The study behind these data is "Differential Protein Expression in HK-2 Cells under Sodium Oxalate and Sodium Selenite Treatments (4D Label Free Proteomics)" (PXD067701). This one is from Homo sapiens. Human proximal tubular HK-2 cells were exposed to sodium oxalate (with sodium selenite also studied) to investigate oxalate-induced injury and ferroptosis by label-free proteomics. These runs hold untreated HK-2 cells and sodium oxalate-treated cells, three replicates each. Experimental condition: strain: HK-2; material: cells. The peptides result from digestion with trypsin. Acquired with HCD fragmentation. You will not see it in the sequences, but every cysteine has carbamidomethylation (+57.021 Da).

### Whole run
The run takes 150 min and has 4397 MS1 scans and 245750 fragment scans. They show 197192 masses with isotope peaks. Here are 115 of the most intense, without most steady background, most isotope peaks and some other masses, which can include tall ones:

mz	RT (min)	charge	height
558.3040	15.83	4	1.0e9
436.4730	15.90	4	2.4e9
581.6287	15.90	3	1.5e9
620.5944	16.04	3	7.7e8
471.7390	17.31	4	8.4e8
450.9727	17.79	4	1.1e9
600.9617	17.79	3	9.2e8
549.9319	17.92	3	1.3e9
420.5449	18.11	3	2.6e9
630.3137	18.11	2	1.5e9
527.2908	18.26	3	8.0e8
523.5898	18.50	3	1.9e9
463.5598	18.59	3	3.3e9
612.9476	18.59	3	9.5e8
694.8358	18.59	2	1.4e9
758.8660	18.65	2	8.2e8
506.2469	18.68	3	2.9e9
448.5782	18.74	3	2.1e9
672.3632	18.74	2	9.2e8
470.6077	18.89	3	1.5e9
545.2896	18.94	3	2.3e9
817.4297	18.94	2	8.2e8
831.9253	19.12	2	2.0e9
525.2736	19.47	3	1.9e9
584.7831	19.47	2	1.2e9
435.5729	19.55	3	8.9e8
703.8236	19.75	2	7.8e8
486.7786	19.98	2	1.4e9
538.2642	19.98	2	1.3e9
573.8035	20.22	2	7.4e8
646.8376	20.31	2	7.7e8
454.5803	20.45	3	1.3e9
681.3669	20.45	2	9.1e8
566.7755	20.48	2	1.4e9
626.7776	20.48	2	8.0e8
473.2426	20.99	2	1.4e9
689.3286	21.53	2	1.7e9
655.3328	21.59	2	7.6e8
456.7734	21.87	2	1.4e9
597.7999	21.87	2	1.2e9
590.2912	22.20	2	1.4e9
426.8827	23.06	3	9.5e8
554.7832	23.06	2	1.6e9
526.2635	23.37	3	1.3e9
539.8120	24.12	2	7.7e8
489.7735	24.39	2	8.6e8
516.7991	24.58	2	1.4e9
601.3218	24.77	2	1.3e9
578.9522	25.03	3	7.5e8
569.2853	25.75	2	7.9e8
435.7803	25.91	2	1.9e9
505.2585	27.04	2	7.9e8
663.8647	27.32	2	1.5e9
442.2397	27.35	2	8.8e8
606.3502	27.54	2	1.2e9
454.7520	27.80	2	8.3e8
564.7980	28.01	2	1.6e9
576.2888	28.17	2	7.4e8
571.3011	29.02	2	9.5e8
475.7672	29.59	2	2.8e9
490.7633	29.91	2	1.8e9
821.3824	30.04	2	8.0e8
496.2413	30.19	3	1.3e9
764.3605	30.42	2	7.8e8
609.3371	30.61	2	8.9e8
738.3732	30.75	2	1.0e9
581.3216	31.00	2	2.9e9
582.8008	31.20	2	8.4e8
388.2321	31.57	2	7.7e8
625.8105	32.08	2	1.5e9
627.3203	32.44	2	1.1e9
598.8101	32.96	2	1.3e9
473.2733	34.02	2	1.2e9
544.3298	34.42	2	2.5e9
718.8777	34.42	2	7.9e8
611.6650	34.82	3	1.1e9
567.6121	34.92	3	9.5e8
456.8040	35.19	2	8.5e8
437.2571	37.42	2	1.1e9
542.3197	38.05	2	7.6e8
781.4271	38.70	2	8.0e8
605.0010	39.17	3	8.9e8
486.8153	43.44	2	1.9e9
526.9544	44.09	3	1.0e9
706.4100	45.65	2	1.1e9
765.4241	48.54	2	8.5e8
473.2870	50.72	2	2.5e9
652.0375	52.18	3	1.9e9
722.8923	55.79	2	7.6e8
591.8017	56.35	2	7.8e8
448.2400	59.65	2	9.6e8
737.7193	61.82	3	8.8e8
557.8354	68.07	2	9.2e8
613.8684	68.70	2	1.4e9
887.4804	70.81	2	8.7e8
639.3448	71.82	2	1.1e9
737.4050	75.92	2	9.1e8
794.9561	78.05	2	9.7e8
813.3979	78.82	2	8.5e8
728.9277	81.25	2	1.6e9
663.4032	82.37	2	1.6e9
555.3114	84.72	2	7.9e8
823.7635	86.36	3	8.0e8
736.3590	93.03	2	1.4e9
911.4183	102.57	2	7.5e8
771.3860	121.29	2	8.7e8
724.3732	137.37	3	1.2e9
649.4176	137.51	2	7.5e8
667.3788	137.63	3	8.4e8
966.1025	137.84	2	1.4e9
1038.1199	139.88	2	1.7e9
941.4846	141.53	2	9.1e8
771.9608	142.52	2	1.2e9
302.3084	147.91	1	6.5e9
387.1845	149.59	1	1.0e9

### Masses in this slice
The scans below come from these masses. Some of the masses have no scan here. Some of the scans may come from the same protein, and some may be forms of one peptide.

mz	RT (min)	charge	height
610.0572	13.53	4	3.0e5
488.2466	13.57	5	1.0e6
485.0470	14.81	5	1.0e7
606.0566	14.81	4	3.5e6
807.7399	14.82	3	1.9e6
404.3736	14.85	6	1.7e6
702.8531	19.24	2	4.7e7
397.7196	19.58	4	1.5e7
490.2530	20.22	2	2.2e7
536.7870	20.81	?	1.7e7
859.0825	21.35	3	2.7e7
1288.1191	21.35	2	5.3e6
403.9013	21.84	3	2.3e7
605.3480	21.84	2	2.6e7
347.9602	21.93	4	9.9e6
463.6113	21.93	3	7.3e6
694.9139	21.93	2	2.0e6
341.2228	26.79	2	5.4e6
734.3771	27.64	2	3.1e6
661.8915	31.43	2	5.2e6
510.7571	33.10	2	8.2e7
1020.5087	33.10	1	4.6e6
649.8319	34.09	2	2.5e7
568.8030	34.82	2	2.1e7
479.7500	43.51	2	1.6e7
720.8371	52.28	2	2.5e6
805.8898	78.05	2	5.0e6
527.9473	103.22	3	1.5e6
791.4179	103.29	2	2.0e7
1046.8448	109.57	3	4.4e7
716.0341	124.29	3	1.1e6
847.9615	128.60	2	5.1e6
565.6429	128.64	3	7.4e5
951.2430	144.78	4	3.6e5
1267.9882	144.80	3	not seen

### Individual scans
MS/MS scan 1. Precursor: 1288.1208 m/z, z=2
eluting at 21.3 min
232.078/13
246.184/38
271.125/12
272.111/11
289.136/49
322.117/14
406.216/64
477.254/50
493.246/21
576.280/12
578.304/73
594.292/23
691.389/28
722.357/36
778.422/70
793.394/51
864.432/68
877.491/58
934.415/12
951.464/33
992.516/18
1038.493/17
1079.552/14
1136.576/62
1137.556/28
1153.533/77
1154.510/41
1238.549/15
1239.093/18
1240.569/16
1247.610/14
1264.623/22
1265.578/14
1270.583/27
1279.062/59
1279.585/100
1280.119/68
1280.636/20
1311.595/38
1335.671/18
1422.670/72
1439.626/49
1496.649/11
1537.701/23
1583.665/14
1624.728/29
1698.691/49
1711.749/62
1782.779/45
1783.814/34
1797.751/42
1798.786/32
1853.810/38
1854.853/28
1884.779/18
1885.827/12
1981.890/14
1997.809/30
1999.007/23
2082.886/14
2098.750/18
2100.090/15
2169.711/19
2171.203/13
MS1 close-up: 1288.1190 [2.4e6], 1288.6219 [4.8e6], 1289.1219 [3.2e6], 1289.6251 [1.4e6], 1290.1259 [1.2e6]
Ions assigned: {"232.078": "int. AC", "246.184": "y_2", "289.136": "int. CK", "406.216": "y_3", "477.254": "y_4", "493.246": "b_5", "576.280": "b_6-H2O", "578.304": "y_5", "594.292": "b_6", "691.389": "y_6", "722.357": "b_7", "778.422": "y_7", "793.394": "b_8", "864.432": "b_9", "877.491": "y_8", "934.415": "b_20-NH3^2+", "951.464": "b_10", "992.516": "y_9", "1038.493": "b_11", "1079.552": "y_10", "1136.576": "y_11", "1153.533": "b_12", "1240.569": "b_13", "1247.610": "y_12-NH3", "1264.623": "y_12", "1279.585": "prec-NH3^2+", "1311.595": "b_14", "1335.671": "y_13"}
Call: KGGSYTQAASSDSAQGSDVSLTACKV
Reliability: 99%
Protein: HLA class I histocompatibility antigen, A alpha chain (HLA-A, P04439)

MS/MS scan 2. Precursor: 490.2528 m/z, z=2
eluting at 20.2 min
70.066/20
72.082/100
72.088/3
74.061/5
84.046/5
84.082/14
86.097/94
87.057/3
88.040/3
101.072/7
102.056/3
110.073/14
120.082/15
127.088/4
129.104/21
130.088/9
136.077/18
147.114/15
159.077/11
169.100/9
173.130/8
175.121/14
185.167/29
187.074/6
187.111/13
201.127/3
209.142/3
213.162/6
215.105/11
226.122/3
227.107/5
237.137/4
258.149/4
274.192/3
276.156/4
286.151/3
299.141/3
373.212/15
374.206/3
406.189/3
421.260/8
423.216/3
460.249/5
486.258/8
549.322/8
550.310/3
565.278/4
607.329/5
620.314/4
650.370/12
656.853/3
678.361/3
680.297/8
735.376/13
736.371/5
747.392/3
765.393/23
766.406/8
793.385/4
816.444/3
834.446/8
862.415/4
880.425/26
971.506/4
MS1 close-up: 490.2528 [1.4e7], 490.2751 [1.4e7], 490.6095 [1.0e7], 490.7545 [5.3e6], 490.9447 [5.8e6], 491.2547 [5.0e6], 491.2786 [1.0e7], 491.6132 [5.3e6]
Ions assigned: {"72.082": "Imm-V", "74.061": "Imm-T", "84.046": "Imm-Q-NH3", "88.040": "Imm-D", "101.072": "Imm-Q", "120.082": "Imm-F", "175.121": "y_1", "187.111": "a_2", "215.105": "b_2", "274.192": "y_2", "421.260": "y_3", "549.322": "y_4", "650.370": "y_5", "747.392": "y_6-H2O", "765.393": "y_6", "862.415": "y_7-H2O", "880.425": "y_7"}
Call: VDDTQFVR
Reliability: 99%
Protein: HLA class I histocompatibility antigen, A alpha chain (HLA-A, P04439) (or a close relative)

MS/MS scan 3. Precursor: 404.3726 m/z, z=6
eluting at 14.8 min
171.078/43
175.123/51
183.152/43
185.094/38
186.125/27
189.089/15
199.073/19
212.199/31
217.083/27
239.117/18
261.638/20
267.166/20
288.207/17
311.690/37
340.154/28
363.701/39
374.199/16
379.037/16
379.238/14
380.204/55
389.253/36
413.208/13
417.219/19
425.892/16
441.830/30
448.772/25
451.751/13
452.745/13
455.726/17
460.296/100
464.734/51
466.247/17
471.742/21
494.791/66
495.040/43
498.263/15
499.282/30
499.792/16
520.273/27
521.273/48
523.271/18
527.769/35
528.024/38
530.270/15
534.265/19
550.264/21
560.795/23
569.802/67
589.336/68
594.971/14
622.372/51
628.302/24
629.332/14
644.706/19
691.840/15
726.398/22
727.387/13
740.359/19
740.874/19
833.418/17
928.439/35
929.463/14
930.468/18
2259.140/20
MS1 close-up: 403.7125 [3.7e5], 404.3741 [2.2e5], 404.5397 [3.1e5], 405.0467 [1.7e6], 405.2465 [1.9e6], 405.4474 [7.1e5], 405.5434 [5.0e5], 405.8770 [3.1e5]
Ions assigned: {"175.123": "y_1", "186.125": "y_3-H2O^2+", "189.089": "a_2", "199.073": "b_2-H2O", "217.083": "b_2", "261.638": "b_5-NH3^2+", "288.207": "y_2", "363.701": "y_6^2+", "380.204": "y_10^3+", "389.253": "y_3", "413.208": "int. PISD", "425.892": "y_11^3+", "455.726": "y_8-H2O^2+", "460.296": "y_4", "464.734": "y_8^2+", "521.273": "y_9^2+", "550.264": "int. PISDH", "560.795": "y_10-H2O^2+", "569.802": "y_10^2+", "589.336": "y_5", "628.302": "y_16^3+", "629.332": "y_11-H2O^2+", "726.398": "y_6", "928.439": "y_8"}
Call: TDPPKTHMTHHPISDHEATLR
Reliability: 99%
Protein: HLA class I histocompatibility antigen, A alpha chain (HLA-A, P04439)

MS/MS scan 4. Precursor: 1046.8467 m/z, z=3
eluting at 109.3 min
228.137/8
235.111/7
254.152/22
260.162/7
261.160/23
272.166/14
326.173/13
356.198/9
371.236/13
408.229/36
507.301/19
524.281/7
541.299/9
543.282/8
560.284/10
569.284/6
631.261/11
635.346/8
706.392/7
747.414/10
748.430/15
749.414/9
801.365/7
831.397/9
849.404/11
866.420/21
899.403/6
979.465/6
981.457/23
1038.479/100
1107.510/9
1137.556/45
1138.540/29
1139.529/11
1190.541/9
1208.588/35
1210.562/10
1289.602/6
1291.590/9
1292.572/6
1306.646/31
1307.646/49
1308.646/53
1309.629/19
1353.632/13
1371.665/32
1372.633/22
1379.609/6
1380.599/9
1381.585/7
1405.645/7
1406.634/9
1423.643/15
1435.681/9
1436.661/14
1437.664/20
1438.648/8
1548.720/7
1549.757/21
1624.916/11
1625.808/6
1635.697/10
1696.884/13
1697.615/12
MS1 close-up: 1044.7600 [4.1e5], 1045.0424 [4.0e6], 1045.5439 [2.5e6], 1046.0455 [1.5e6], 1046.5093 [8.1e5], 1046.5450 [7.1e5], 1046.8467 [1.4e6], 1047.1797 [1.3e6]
Ions assigned: {"261.160": "b_2", "1038.479": "b_18^2+", "1353.632": "y_23^2+", "1438.648": "y_25^2+"}
Call: FIAVGYVDDTQFVRFDSDAASQRM(ox)EPR with an M+2 precursor
Reliability: 40%
Next best: another sequence or form 60%
Protein: HLA class I histocompatibility antigen, A alpha chain (HLA-A, P04439), if the peptide is right

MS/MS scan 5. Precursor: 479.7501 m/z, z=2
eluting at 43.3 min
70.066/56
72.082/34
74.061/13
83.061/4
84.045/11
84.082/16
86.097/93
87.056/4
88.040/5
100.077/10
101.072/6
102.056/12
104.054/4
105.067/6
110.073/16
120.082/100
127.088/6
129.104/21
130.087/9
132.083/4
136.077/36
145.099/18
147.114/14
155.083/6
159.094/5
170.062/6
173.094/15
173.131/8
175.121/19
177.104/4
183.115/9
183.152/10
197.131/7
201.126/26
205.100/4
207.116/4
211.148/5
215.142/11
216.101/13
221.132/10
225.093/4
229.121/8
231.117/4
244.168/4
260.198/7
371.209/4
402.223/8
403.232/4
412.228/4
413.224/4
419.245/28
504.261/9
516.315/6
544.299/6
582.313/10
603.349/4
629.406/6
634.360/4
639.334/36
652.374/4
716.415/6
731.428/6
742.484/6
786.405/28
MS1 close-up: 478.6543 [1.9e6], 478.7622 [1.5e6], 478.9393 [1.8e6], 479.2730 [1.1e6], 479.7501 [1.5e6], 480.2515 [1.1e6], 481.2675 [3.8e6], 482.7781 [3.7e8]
Ions assigned: {"70.066": "Imm-P", "74.061": "Imm-T", "120.082": "Imm-F", "136.077": "Imm-Y", "145.099": "a_2", "155.083": "b_2-H2O", "173.094": "b_2", "175.121": "y_1", "177.104": "int. FG-CO", "205.100": "int. FG", "402.223": "y_3-NH3", "419.245": "y_3", "582.313": "y_4", "639.334": "y_5", "786.405": "y_6"}
Call: ATFGYPFR
Reliability: 99%
Protein: Synaptophysin-like protein 1 (SYPL1, Q16563)

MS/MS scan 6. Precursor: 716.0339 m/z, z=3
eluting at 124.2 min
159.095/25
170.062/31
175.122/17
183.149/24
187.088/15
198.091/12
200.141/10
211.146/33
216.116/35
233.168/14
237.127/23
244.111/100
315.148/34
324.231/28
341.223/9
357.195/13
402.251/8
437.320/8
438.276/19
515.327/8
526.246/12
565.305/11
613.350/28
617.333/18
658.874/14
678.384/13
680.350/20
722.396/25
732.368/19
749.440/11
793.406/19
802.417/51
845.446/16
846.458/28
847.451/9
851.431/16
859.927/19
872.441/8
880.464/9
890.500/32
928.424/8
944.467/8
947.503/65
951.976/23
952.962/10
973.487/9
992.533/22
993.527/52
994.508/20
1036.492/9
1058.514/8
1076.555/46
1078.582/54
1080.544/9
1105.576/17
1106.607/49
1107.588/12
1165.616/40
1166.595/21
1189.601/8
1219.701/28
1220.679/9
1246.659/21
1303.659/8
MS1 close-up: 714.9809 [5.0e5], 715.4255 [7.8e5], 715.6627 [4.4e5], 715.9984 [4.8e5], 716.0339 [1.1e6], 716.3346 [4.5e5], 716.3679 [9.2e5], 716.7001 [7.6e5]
Ions assigned: {"159.095": "Imm-W", "175.122": "y_1", "216.116": "a_2", "244.111": "b_2", "315.148": "b_3", "341.223": "int. LLN", "402.251": "y_3", "515.327": "y_4", "526.246": "int. PFGHS", "680.350": "y_12^2+", "749.440": "y_6", "793.406": "y_14-H2O^2+", "802.417": "y_14^2+", "851.431": "y_15-NH3^2+", "859.927": "y_15^2+", "880.464": "y_7", "951.976": "y_17^2+", "1078.582": "y_9", "1165.616": "y_10"}
Call: GWAIDPFGHSPTMAYLLNR
Reliability: 99%
Protein: Alpha-mannosidase 2 (MAN2A1, Q16706)

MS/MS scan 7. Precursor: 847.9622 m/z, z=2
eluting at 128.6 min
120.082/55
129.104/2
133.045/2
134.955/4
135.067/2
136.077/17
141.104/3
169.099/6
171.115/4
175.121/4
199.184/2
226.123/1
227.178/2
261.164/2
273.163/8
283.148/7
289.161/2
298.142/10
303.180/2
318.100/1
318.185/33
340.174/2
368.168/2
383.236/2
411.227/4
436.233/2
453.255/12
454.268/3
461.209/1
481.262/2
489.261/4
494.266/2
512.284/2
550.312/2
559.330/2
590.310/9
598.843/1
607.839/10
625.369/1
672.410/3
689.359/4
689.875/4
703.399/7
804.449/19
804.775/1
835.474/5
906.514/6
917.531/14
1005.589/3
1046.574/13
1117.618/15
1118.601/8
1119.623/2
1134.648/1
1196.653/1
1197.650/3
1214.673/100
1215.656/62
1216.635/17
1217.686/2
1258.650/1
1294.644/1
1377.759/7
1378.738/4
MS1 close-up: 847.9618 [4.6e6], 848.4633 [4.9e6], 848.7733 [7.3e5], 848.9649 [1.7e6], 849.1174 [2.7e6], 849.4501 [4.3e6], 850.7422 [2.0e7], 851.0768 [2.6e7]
Ions assigned: {"120.082": "Imm-F", "136.077": "Imm-Y", "141.104": "int. PA-CO", "169.099": "int. PA", "171.115": "b_2", "175.121": "y_1", "298.142": "int. PAE", "303.180": "y_2", "318.185": "b_3", "368.168": "int. GFY", "411.227": "int. PAEI", "461.209": "int. YPAE", "489.261": "y_3", "550.312": "y_9-H2O^2+", "590.310": "y_4", "598.843": "y_10-H2O^2+", "607.839": "y_10^2+", "689.359": "y_11^2+", "703.399": "y_5", "804.449": "y_6", "917.531": "y_7", "1046.574": "y_8", "1117.618": "y_9", "1196.653": "y_10-H2O", "1197.650": "y_10-NH3", "1214.673": "y_10"}
Call: LGFYPAEITLTWQR
Reliability: 99%
Protein: HLA class I histocompatibility antigen, A alpha chain (HLA-A, P04439) (or a close relative)

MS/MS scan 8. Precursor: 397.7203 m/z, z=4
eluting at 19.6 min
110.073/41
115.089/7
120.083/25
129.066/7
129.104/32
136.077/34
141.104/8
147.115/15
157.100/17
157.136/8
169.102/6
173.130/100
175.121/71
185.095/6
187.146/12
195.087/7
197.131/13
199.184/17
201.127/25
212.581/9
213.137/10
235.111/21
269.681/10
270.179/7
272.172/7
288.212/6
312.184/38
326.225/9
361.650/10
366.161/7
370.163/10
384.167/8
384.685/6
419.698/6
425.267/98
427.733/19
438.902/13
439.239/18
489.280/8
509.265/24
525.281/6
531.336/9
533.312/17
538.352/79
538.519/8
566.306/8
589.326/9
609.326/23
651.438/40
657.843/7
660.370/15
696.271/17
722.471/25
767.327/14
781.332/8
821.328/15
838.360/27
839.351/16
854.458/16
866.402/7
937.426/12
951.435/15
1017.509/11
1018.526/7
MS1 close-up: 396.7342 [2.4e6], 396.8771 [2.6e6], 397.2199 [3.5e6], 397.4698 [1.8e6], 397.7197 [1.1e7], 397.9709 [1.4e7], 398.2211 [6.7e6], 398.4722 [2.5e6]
Ions assigned: {"110.073": "Imm-H", "129.104": "a_2", "157.100": "b_2", "175.121": "y_1", "213.137": "y_3^2+", "269.681": "y_4^2+", "312.184": "y_2", "326.225": "y_5^2+", "425.267": "y_3", "538.352": "y_4", "651.438": "y_5", "722.471": "y_6", "937.426": "b_10"}
Call: VGNGHSNEAALILHR
Reliability: 99%
Protein: Alpha-mannosidase 2 (MAN2A1, Q16706)

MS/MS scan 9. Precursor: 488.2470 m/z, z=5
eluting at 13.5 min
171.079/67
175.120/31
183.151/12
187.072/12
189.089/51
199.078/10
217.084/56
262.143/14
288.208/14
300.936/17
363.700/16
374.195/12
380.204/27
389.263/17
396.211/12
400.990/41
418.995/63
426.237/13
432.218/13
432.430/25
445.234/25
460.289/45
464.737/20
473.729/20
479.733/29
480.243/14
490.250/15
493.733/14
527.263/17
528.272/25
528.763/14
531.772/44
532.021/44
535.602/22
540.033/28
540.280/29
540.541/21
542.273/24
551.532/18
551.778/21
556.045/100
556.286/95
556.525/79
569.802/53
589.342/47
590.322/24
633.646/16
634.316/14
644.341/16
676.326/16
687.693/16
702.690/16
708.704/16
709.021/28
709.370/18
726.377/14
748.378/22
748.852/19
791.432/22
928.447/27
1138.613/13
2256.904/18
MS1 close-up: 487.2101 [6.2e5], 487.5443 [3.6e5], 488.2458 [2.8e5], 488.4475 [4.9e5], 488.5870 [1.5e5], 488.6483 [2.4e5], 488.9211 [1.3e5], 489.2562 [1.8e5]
Against scan 3, the neutral mass is about 16.01 Da heavier. The peaks in common include scan 3's y_2, y_4, y_5, y_6^2+, y_8, y_8^2+, y_10^2+ and y_10^3+. Shifted by that mass, divided by the ion's charge: that scan's y_16^3+ to 633.646.
Ions assigned: {"175.120": "y_1", "189.089": "a_2", "217.084": "b_2", "288.208": "y_2", "363.700": "y_6^2+", "380.204": "y_10^3+", "460.289": "y_4", "464.737": "y_8^2+", "569.802": "y_10^2+", "589.342": "y_5", "633.646": "y_16^3+", "676.326": "y_17^3+", "708.704": "y_18^3+", "709.370": "y_6-NH3", "726.377": "y_6", "748.378": "y_13-H2O^2+", "748.852": "y_13-NH3^2+", "928.447": "y_8", "1138.613": "y_10"}
Call: TDPPKTHM(ox)THHPISDHEATLR
Reliability: 98%
Protein: HLA class I histocompatibility antigen, A alpha chain (HLA-A, P04439)

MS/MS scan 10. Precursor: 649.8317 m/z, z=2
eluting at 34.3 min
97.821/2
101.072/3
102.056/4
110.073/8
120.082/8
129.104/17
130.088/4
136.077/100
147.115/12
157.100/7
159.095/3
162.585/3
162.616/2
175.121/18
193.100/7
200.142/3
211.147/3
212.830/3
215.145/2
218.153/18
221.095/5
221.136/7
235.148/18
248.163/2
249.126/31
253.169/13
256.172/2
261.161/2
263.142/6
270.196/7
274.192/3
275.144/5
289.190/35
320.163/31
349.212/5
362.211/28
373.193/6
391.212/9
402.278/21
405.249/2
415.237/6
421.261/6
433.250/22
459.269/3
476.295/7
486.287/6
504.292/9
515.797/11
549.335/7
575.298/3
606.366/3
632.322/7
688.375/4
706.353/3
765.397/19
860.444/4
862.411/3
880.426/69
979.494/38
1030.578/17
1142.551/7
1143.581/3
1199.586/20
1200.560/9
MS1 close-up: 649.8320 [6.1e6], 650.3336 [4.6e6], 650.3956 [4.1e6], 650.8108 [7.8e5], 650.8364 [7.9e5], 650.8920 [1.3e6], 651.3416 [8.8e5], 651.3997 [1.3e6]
Against scan 2, this peptide measures about 319.16 Da heavier. Shared peaks include scan 2's y_1, y_2, y_3, y_6 and y_7.
Ions assigned: {"101.072": "Imm-Q", "120.082": "Imm-F", "129.104": "a_2", "136.077": "Imm-Y", "157.100": "b_2", "175.121": "y_1", "193.100": "int. GY-CO", "221.095": "int. GY", "235.148": "int. YV-CO", "263.142": "int. YV", "274.192": "y_2", "320.163": "b_3", "421.261": "y_3", "765.397": "y_6", "862.411": "y_7-H2O", "880.426": "y_7", "979.494": "y_8", "1142.551": "y_9", "1199.586": "y_10"}
Call: VGYVDDTQFVR
Reliability: 99%
Protein: HLA class I histocompatibility antigen, A alpha chain (HLA-A, P04439) (or a close relative)

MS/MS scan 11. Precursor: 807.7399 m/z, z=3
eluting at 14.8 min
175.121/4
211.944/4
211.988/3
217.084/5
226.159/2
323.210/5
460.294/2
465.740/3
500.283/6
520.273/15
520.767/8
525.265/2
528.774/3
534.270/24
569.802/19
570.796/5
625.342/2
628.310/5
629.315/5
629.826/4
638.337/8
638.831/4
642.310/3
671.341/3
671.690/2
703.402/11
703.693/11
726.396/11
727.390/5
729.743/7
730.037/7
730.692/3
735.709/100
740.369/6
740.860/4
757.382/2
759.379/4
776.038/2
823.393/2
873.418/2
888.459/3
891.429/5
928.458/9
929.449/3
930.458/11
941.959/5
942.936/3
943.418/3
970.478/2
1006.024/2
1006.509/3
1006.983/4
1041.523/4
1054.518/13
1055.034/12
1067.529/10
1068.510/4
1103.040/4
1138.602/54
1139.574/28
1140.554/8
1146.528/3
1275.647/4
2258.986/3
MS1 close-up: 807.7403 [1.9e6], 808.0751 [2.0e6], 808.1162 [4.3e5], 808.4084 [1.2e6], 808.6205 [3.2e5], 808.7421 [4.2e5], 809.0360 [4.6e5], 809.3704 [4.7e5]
Same neutral mass as scan 3, in a different charge state and at about the same time. The peaks in common include that scan's b_2, y_1, y_4, y_6, y_8 and y_10^2+.
Ions assigned: {"175.121": "y_1", "217.084": "b_2", "323.210": "int. PPK", "460.294": "y_4", "569.802": "y_10^2+", "629.315": "y_11-H2O^2+", "629.826": "y_11-NH3^2+", "638.337": "y_11^2+", "642.310": "b_11^2+", "726.396": "y_6", "735.709": "y_19^3+", "757.382": "y_13^2+", "759.379": "b_7-H2O", "823.393": "y_7-H2O", "891.429": "y_15^2+", "928.458": "y_8", "941.959": "y_16^2+", "1006.024": "y_17^2+", "1041.523": "y_9", "1054.518": "y_18^2+", "1103.040": "y_19^2+", "1138.602": "y_10", "1146.528": "b_10", "1275.647": "y_11"}
Call: TDPPKTHMTHHPISDHEATLR
Reliability: 99%
Protein: HLA class I histocompatibility antigen, A alpha chain (HLA-A, P04439)

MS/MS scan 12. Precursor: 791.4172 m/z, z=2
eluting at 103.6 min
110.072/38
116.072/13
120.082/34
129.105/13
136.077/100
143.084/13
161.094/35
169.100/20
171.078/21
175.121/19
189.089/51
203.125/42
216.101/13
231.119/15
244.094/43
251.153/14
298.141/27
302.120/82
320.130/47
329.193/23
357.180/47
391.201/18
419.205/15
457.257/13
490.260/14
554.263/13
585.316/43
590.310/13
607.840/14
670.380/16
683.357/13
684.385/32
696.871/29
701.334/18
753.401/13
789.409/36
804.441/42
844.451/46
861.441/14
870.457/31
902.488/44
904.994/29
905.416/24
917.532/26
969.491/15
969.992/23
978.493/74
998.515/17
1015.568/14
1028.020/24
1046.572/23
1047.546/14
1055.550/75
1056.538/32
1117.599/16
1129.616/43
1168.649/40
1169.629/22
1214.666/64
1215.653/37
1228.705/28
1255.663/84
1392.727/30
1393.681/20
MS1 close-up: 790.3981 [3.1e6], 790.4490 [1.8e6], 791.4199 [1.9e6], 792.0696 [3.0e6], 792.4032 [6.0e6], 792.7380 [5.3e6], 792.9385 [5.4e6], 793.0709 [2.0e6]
Relative to scan 7, the neutral mass is about 113.09 Da lighter. Recurring here: scan 7's y_1, y_4, y_6, y_7, y_8, y_9, y_10 and y_10^2+.
Ions assigned: {"120.082": "Imm-F", "136.077": "Imm-Y", "175.121": "y_1", "590.310": "y_4", "607.840": "y_10^2+", "804.441": "y_6", "917.532": "y_7", "1046.572": "y_8", "1117.599": "y_9", "1214.666": "y_10"}
Call: GFYPAEITLTWQR
Reliability: 95%
Protein: HLA class I histocompatibility antigen, A alpha chain (HLA-A, P04439) (or a close relative)

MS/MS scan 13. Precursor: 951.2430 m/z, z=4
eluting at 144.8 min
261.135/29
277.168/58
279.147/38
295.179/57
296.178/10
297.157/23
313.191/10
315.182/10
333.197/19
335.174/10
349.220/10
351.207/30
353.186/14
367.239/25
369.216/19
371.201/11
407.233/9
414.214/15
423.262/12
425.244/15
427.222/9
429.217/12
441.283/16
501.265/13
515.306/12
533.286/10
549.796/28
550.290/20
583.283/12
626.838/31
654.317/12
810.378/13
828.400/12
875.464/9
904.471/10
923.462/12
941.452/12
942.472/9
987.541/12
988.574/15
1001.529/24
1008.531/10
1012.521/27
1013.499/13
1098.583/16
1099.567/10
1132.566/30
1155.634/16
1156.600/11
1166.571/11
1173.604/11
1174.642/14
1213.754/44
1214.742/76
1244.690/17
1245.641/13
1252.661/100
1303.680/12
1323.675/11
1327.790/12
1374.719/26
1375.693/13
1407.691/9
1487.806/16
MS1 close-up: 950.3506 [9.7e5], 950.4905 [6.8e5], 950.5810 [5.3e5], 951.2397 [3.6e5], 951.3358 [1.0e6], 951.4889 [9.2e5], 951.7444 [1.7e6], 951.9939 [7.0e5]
Ions assigned: {"369.216": "int. SLAP", "429.217": "int. LEW", "501.265": "y_8^2+", "549.796": "y_9^2+", "626.838": "y_11^2+", "904.471": "y_7", "1001.529": "y_8", "1008.531": "b_10-H2O", "1098.583": "y_9", "1132.566": "y_22^2+", "1156.600": "b_11-NH3", "1173.604": "b_11", "1252.661": "y_11", "1323.675": "y_12", "1407.691": "b_13"}
Call: LGQDALLDLSFAYMPPTSEAASSLAPGPPPFGLEWR
Reliability: 60%
Next best: another sequence or form 40%
Protein: Tapasin (TAPBP, O15533), if the peptide is right

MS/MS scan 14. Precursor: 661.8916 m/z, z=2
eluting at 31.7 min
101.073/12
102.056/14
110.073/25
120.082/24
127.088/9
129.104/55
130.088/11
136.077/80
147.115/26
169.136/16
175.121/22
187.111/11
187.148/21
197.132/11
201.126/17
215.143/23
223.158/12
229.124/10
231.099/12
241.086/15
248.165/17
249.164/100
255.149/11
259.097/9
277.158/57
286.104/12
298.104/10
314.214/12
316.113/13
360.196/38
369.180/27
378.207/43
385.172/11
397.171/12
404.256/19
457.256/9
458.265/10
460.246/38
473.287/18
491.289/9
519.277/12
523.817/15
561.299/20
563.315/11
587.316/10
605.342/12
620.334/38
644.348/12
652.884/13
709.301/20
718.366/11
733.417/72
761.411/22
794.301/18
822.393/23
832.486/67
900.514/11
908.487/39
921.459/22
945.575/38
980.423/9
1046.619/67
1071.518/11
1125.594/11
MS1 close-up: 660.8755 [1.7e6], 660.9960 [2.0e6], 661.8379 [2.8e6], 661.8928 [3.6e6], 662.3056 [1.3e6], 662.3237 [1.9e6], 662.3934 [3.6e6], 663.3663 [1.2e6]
Ions assigned: {"102.056": "Imm-E", "129.104": "y_1-H2O", "130.088": "y_1-NH3", "136.077": "Imm-Y", "147.115": "y_1", "187.148": "int. TL-CO", "197.132": "int. TL-H2O", "215.143": "int. TL", "249.164": "a_2", "277.158": "b_2", "360.196": "b_3-H2O", "378.207": "b_3", "404.256": "y_3", "458.265": "int. ITDK", "473.287": "y_8^2+", "491.289": "b_4", "519.277": "y_4", "523.817": "y_9^2+", "605.342": "y_10^2+", "620.334": "y_5", "652.884": "prec-H2O^2+", "733.417": "y_6", "832.486": "y_7", "945.575": "y_8", "1046.619": "y_9"}
Call: LYTLVITDKEK
Reliability: 99%
Protein: Large ribosomal subunit protein eL38 (RPL38, P63173)

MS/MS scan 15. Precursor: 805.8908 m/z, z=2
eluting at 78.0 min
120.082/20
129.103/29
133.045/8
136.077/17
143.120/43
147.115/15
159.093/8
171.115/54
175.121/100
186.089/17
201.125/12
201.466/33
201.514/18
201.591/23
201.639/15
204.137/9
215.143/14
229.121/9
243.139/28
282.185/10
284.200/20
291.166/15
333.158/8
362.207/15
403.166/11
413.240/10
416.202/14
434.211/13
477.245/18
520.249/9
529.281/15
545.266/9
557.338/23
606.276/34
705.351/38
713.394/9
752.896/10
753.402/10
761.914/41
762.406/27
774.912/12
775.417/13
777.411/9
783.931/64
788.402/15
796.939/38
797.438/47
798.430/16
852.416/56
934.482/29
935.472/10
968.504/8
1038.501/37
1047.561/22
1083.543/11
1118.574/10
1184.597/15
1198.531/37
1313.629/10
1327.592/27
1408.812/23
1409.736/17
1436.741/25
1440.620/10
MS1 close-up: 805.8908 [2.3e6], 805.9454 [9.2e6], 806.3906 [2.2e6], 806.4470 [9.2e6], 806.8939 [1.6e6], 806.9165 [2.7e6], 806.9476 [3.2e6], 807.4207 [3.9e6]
Ions assigned: {"120.082": "Imm-F", "129.103": "y_1-H2O", "133.045": "Imm-C(cam)", "143.120": "a_2", "147.115": "y_1", "159.093": "Imm-W", "171.115": "b_2", "204.137": "y_2", "284.200": "b_3", "291.166": "y_3", "362.207": "y_4", "403.166": "int. IEC", "413.240": "b_4", "606.276": "y_6", "705.351": "y_7", "852.416": "y_8", "1038.501": "y_9", "1198.531": "y_10", "1327.592": "y_11"}
Call: AVIECWFVEDASGK
Reliability: 99%
Protein: Tapasin (TAPBP, O15533)

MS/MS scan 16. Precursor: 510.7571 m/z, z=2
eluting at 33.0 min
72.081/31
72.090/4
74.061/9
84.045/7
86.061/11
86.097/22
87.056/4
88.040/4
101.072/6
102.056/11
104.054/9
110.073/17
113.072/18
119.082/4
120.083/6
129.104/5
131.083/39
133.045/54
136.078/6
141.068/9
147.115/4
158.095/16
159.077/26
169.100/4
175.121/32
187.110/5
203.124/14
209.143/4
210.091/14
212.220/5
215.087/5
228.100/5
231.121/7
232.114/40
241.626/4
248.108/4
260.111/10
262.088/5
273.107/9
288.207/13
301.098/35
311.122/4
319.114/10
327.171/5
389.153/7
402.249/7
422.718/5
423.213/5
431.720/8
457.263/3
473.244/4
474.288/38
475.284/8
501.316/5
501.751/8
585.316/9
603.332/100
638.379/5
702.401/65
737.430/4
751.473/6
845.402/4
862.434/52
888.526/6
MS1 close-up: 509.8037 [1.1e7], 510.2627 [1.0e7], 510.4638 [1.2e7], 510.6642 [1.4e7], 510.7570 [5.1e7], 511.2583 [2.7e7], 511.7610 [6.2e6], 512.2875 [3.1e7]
Ions assigned: {"72.081": "Imm-V", "74.061": "Imm-T", "84.045": "Imm-E-H2O", "86.097": "Imm-L/I", "102.056": "Imm-E", "131.083": "a_2", "133.045": "Imm-C(cam)", "141.068": "b_2-H2O", "158.095": "y_1-NH3", "159.077": "b_2", "175.121": "y_1", "232.114": "int. CV-CO", "260.111": "int. CV", "262.088": "int. TC", "288.207": "y_2", "301.098": "b_3-H2O", "319.114": "b_3", "389.153": "int. CVE", "422.718": "y_6-H2O^2+", "431.720": "y_6^2+", "457.263": "y_3-NH3", "473.244": "y_7-H2O^2+", "474.288": "y_3", "501.751": "prec-H2O^2+", "585.316": "y_4-H2O", "603.332": "y_4", "702.401": "y_5", "845.402": "y_6-NH3", "862.434": "y_6"}
Call: GTCVEWLR
Reliability: 99%
Protein: HLA class I histocompatibility antigen, A alpha chain (HLA-A, P04439) (or a close relative)

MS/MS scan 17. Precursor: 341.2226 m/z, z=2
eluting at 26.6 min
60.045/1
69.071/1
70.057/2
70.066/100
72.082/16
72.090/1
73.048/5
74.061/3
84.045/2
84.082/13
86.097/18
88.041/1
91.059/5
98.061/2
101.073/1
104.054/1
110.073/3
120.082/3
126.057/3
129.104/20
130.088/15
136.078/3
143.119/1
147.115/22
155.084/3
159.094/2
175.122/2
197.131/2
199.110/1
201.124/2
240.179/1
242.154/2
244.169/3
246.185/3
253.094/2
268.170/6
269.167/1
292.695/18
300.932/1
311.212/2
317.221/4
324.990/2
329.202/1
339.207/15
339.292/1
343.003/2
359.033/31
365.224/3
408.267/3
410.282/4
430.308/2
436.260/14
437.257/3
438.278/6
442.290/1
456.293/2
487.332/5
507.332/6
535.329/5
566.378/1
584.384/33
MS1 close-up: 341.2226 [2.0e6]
Ions assigned: {"70.066": "Imm-P", "72.082": "Imm-V", "84.082": "Imm-K-NH3", "86.097": "Imm-L/I", "129.104": "y_1-H2O", "130.088": "y_1-NH3", "147.115": "y_1", "155.084": "int. PG", "242.154": "int. GLA", "244.169": "y_5^2+", "246.185": "y_2", "268.170": "int. PGL", "292.695": "y_6^2+", "317.221": "y_3", "339.207": "int. PGLA", "365.224": "b_4", "408.267": "a_5", "430.308": "y_4", "436.260": "b_5", "438.278": "int. PGLAV", "487.332": "y_5", "507.332": "a_6", "535.329": "b_6", "584.384": "y_6"}
Call: PPGLAVK
Reliability: 99%
Protein: Large ribosomal subunit protein eL38 (RPL38, P63173)

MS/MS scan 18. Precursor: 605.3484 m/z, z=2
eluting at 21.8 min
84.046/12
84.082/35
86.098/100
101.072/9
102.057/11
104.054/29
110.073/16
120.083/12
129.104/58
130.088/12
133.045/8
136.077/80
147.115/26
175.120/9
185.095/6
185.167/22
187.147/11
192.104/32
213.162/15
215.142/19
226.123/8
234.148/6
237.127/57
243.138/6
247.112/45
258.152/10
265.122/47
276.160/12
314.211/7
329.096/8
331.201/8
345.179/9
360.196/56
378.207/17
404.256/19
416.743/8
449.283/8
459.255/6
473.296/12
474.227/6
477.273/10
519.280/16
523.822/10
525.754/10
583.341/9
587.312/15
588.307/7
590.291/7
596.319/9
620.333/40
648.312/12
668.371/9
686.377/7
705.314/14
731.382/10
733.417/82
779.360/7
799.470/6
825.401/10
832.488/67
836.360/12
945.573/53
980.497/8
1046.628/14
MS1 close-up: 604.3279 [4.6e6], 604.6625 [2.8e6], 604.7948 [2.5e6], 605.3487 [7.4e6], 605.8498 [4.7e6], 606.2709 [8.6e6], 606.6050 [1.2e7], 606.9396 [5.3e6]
Against scan 14, the neutral mass is about 113.09 Da lighter. Shared peaks include that scan's y_4, y_5, y_6, y_7, y_8, y_8^2+, y_9 and y_9^2+. Moved by the same mass: that scan's b_3 to 265.122 (b_2 here), b_4 to 378.207 (b_3 here).
Ions assigned: {"84.046": "Imm-E-H2O", "84.082": "Imm-K-NH3", "86.098": "Imm-L/I", "102.057": "Imm-E", "129.104": "y_1-H2O", "130.088": "y_1-NH3", "136.077": "Imm-Y", "147.115": "y_1", "185.167": "int. LV-CO", "187.147": "int. TL-CO", "213.162": "int. LV", "215.142": "int. TL", "237.127": "a_2", "247.112": "b_2-H2O", "258.152": "y_2-H2O", "265.122": "b_2", "276.160": "y_2", "314.211": "int. TLV", "345.179": "int. TDK", "360.196": "b_3-H2O", "378.207": "b_3", "404.256": "y_3", "416.743": "y_7^2+", "449.283": "a_4", "459.255": "b_8-NH3^2+", "473.296": "y_8^2+", "474.227": "int. TDKE", "477.273": "b_4", "519.280": "y_4", "523.822": "y_9^2+", "620.333": "y_5", "733.417": "y_6", "832.488": "y_7", "945.573": "y_8", "1046.628": "y_9"}
Call: YTLVITDKEK
Reliability: 99%
Protein: Large ribosomal subunit protein eL38 (RPL38, P63173)

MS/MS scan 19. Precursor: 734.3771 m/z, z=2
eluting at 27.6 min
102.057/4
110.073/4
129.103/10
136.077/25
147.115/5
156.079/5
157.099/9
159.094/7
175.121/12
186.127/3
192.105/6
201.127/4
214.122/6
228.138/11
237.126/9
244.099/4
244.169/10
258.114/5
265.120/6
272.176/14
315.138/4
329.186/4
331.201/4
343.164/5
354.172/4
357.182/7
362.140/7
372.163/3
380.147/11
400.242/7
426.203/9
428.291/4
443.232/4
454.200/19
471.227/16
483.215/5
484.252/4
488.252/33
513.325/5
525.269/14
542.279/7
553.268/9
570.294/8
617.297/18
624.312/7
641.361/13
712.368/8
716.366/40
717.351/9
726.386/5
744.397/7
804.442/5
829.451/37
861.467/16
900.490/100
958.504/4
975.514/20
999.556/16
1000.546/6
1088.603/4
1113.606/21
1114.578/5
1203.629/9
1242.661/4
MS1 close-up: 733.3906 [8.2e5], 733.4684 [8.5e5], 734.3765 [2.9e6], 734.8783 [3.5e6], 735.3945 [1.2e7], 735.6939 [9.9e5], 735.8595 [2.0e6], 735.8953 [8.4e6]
Ions assigned: {"136.077": "Imm-Y", "175.121": "y_1", "237.126": "a_2", "265.120": "b_2", "272.176": "y_2", "343.164": "int. DLN", "362.140": "b_3-H2O", "380.147": "b_3", "400.242": "y_3", "488.252": "y_8^2+", "513.325": "y_4", "804.442": "y_6", "861.467": "y_7", "975.514": "y_8", "1088.603": "y_9", "1203.629": "y_10"}
Call: YTDLNGYQIQPR
Reliability: 99%
Protein: Alpha-mannosidase 2 (MAN2A1, Q16706)

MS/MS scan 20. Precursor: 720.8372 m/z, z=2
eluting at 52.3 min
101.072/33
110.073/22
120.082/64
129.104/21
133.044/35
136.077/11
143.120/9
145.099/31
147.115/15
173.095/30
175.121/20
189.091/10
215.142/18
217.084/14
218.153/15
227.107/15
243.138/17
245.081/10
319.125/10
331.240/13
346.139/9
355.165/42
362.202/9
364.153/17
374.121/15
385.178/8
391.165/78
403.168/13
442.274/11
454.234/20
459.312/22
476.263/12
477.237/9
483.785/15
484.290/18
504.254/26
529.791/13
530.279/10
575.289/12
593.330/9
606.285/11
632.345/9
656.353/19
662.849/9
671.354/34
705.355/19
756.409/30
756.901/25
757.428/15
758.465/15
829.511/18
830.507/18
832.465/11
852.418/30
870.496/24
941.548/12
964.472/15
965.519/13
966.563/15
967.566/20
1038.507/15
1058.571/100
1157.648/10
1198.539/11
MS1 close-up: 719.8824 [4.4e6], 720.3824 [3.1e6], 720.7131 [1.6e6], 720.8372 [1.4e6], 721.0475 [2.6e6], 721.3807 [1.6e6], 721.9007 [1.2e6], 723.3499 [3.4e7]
Relative to scan 15, this peptide measures about 170.11 Da lighter. Shared peaks include scan 15's y_1, y_4, y_6, y_7, y_8, y_9 and y_10. Shifted by that mass: scan 15's b_4 to 243.138 (b_2 here).
Ions assigned: {"120.082": "Imm-F", "129.104": "y_1-H2O", "133.044": "Imm-C(cam)", "147.115": "y_1", "215.142": "a_2", "243.138": "b_2", "362.202": "y_4", "403.168": "b_3", "477.237": "y_5", "606.285": "y_6", "705.355": "y_7", "852.418": "y_8", "1038.507": "y_9", "1198.539": "y_10"}
Call: IECWFVEDASGK
Reliability: 99%
Protein: Tapasin (TAPBP, O15533)

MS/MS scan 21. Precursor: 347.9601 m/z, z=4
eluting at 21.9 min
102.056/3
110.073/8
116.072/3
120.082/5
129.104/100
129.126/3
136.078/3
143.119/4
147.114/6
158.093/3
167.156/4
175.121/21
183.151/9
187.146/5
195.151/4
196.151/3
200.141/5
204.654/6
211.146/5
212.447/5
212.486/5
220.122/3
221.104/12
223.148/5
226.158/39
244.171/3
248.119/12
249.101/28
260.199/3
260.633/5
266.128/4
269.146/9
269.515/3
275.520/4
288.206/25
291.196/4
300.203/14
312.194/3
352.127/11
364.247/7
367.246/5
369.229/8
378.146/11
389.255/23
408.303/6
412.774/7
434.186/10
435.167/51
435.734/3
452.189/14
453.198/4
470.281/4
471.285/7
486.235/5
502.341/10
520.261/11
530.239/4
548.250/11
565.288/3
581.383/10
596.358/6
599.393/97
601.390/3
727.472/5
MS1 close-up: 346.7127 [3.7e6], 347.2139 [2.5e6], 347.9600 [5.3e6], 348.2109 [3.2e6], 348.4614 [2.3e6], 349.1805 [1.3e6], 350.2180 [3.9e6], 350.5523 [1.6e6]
Ions assigned: {"102.056": "Imm-E", "110.073": "Imm-H", "158.093": "y_1-NH3", "175.121": "y_1", "183.151": "int. LP-CO", "211.146": "int. LP", "226.158": "int. PK", "248.119": "b_2-H2O", "249.101": "b_2-NH3", "266.128": "b_2", "275.520": "y_7^3+", "288.206": "y_2", "291.196": "y_5-H2O^2+", "300.203": "y_5^2+", "312.194": "int. PLT", "364.247": "y_6^2+", "378.146": "b_3-NH3", "389.255": "y_3", "412.774": "y_7^2+", "434.186": "b_4-H2O", "435.167": "b_4-NH3", "435.734": "b_8-NH3^2+", "452.189": "b_4", "502.341": "y_4", "548.250": "b_5-NH3", "565.288": "b_5", "581.383": "y_5-H2O", "599.393": "y_5"}
Call: QHEGLPKPLTLR
Reliability: 99%
Protein: HLA class I histocompatibility antigen, A alpha chain (HLA-A, P04439) (or a close relative)

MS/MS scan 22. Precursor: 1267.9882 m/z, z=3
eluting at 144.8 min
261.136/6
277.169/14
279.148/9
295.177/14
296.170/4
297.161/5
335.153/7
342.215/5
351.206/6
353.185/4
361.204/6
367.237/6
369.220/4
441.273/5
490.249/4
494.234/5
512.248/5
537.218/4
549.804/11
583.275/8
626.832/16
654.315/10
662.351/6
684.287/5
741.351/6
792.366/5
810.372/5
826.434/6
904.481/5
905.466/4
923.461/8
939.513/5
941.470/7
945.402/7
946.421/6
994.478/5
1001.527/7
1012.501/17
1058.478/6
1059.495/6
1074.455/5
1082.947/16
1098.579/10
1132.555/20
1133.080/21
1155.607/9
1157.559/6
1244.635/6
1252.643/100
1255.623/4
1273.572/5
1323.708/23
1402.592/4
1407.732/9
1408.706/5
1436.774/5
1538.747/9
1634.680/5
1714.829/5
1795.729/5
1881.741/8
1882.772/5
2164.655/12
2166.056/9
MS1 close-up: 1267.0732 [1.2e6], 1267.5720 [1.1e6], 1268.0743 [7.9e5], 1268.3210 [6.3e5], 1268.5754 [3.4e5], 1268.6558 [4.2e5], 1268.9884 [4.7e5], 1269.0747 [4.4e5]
Ions assigned: {"361.204": "y_2", "490.249": "y_3", "549.804": "y_9^2+", "583.275": "int. PPTSEA", "626.832": "y_11^2+", "662.351": "y_12^2+", "826.434": "b_8", "904.481": "y_7", "939.513": "b_9", "941.470": "y_18^2+", "1001.527": "y_8", "1098.579": "y_9", "1132.555": "y_22^2+", "1155.607": "y_10", "1244.635": "b_12", "1252.643": "y_11", "1323.708": "y_12", "1407.732": "b_13", "1436.774": "y_13", "1538.747": "b_14", "1714.829": "b_16-H2O"}
Call: LGQDALLDLSFAYMPPTSEAASSLAPGPPPFGLEWR
Reliability: 90%
Protein: Tapasin (TAPBP, O15533)

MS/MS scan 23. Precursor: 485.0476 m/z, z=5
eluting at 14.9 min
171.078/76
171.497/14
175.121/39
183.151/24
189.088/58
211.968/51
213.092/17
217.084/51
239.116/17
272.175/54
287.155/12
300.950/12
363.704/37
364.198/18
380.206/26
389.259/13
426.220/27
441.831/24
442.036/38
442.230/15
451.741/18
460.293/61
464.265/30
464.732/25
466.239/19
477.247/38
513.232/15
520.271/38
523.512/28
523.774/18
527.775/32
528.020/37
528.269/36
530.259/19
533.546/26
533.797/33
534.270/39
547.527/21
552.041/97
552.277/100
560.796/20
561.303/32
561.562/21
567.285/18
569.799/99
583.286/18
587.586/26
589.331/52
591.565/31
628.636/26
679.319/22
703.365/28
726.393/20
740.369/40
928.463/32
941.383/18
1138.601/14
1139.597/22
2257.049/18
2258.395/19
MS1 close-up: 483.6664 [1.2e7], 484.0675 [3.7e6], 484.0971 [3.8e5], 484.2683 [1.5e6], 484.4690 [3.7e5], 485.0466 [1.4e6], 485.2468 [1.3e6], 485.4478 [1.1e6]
Same neutral mass as scan 11, in a different charge state and at about the same time. The peaks in common include that scan's b_2, y_1, y_4, y_6, y_8, y_10 and y_10^2+.
Ions assigned: {"175.121": "y_1", "189.088": "a_2", "217.084": "b_2", "363.704": "y_6^2+", "380.206": "y_10^3+", "389.259": "y_3", "441.831": "y_19^5+", "460.293": "y_4", "464.265": "int. PKTH", "464.732": "y_8^2+", "560.796": "y_10-H2O^2+", "569.799": "y_10^2+", "589.331": "y_5", "703.365": "y_18^3+", "726.393": "y_6", "928.463": "y_8", "1138.601": "y_10"}
Call: TDPPKTHMTHHPISDHEATLR
Reliability: 90%
Protein: HLA class I histocompatibility antigen, A alpha chain (HLA-A, P04439)

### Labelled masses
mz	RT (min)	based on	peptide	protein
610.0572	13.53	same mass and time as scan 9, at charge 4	TDPPKTHM(ox)THHPISDHEATLR	HLA-A
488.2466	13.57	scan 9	TDPPKTHM(ox)THHPISDHEATLR	HLA-A
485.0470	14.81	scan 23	TDPPKTHMTHHPISDHEATLR	HLA-A
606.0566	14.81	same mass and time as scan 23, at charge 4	TDPPKTHMTHHPISDHEATLR	HLA-A
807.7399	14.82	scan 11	TDPPKTHMTHHPISDHEATLR	HLA-A
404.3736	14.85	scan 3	TDPPKTHMTHHPISDHEATLR	HLA-A
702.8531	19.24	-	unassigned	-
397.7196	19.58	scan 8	VGNGHSNEAALILHR	MAN2A1
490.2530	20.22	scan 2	VDDTQFVR	HLA-A (or a close relative)
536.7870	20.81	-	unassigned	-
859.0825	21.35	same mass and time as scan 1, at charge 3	KGGSYTQAASSDSAQGSDVSLTACKV	HLA-A
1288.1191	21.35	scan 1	KGGSYTQAASSDSAQGSDVSLTACKV	HLA-A
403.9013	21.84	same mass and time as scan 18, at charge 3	YTLVITDKEK	RPL38
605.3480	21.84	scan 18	YTLVITDKEK	RPL38
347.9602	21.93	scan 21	QHEGLPKPLTLR	HLA-A (or a close relative)
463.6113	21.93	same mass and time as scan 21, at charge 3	QHEGLPKPLTLR	HLA-A (or a close relative)
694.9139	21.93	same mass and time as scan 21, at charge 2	QHEGLPKPLTLR	HLA-A (or a close relative)
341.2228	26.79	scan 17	PPGLAVK	RPL38
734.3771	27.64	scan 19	YTDLNGYQIQPR	MAN2A1
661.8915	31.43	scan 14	LYTLVITDKEK	RPL38
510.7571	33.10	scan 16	GTCVEWLR	HLA-A (or a close relative)
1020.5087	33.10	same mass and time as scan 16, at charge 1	GTCVEWLR	HLA-A (or a close relative)
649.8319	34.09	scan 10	VGYVDDTQFVR	HLA-A (or a close relative)
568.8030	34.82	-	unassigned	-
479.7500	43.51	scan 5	ATFGYPFR	SYPL1
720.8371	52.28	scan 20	IECWFVEDASGK	TAPBP
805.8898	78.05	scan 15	AVIECWFVEDASGK	TAPBP
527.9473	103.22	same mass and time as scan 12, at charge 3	GFYPAEITLTWQR	HLA-A (or a close relative)
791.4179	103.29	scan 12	GFYPAEITLTWQR	HLA-A (or a close relative)
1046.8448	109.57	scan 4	FIAVGYVDDTQFVRFDSDAASQRM(ox)EPR with an M+2 precursor (only a guess)	HLA-A, if the peptide is right
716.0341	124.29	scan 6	GWAIDPFGHSPTMAYLLNR	MAN2A1
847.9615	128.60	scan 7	LGFYPAEITLTWQR	HLA-A (or a close relative)
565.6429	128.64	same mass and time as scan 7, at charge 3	LGFYPAEITLTWQR	HLA-A (or a close relative)
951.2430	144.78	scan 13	LGQDALLDLSFAYMPPTSEAASSLAPGPPPFGLEWR (uncertain)	TAPBP, if the peptide is right
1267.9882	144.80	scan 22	LGQDALLDLSFAYMPPTSEAASSLAPGPPPFGLEWR	TAPBP

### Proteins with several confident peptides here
- Scans 1, 2, 3, 7, 9, 10, 11, 12, 16, 21 and 23: 8 peptides of HLA class I histocompatibility antigen, A alpha chain (HLA-A, P04439). These scans cover residues 49-59, 186-193, 206-226, 230-243, 286-297 and 340-365 of its 365 residues. 6 of the peptides could also come from a close relative. Scan 4 may belong here too.
- Scans 6, 8 and 19: 3 peptides of Alpha-mannosidase 2 (MAN2A1, Q16706). These scans cover residues 285-303, 893-904 and 1058-1072 of its 1144 residues.
- Scans 14, 17 and 18: 3 peptides of Large ribosomal subunit protein eL38 (RPL38, P63173). These scans cover residues 42-52 and 61-67 of its 70 residues.
- Scans 15, 20 and 22: 3 peptides of Tapasin (TAPBP, O15533). These scans cover residues 23-36 and 172-207 of its 448 residues. Scan 13 may belong here too.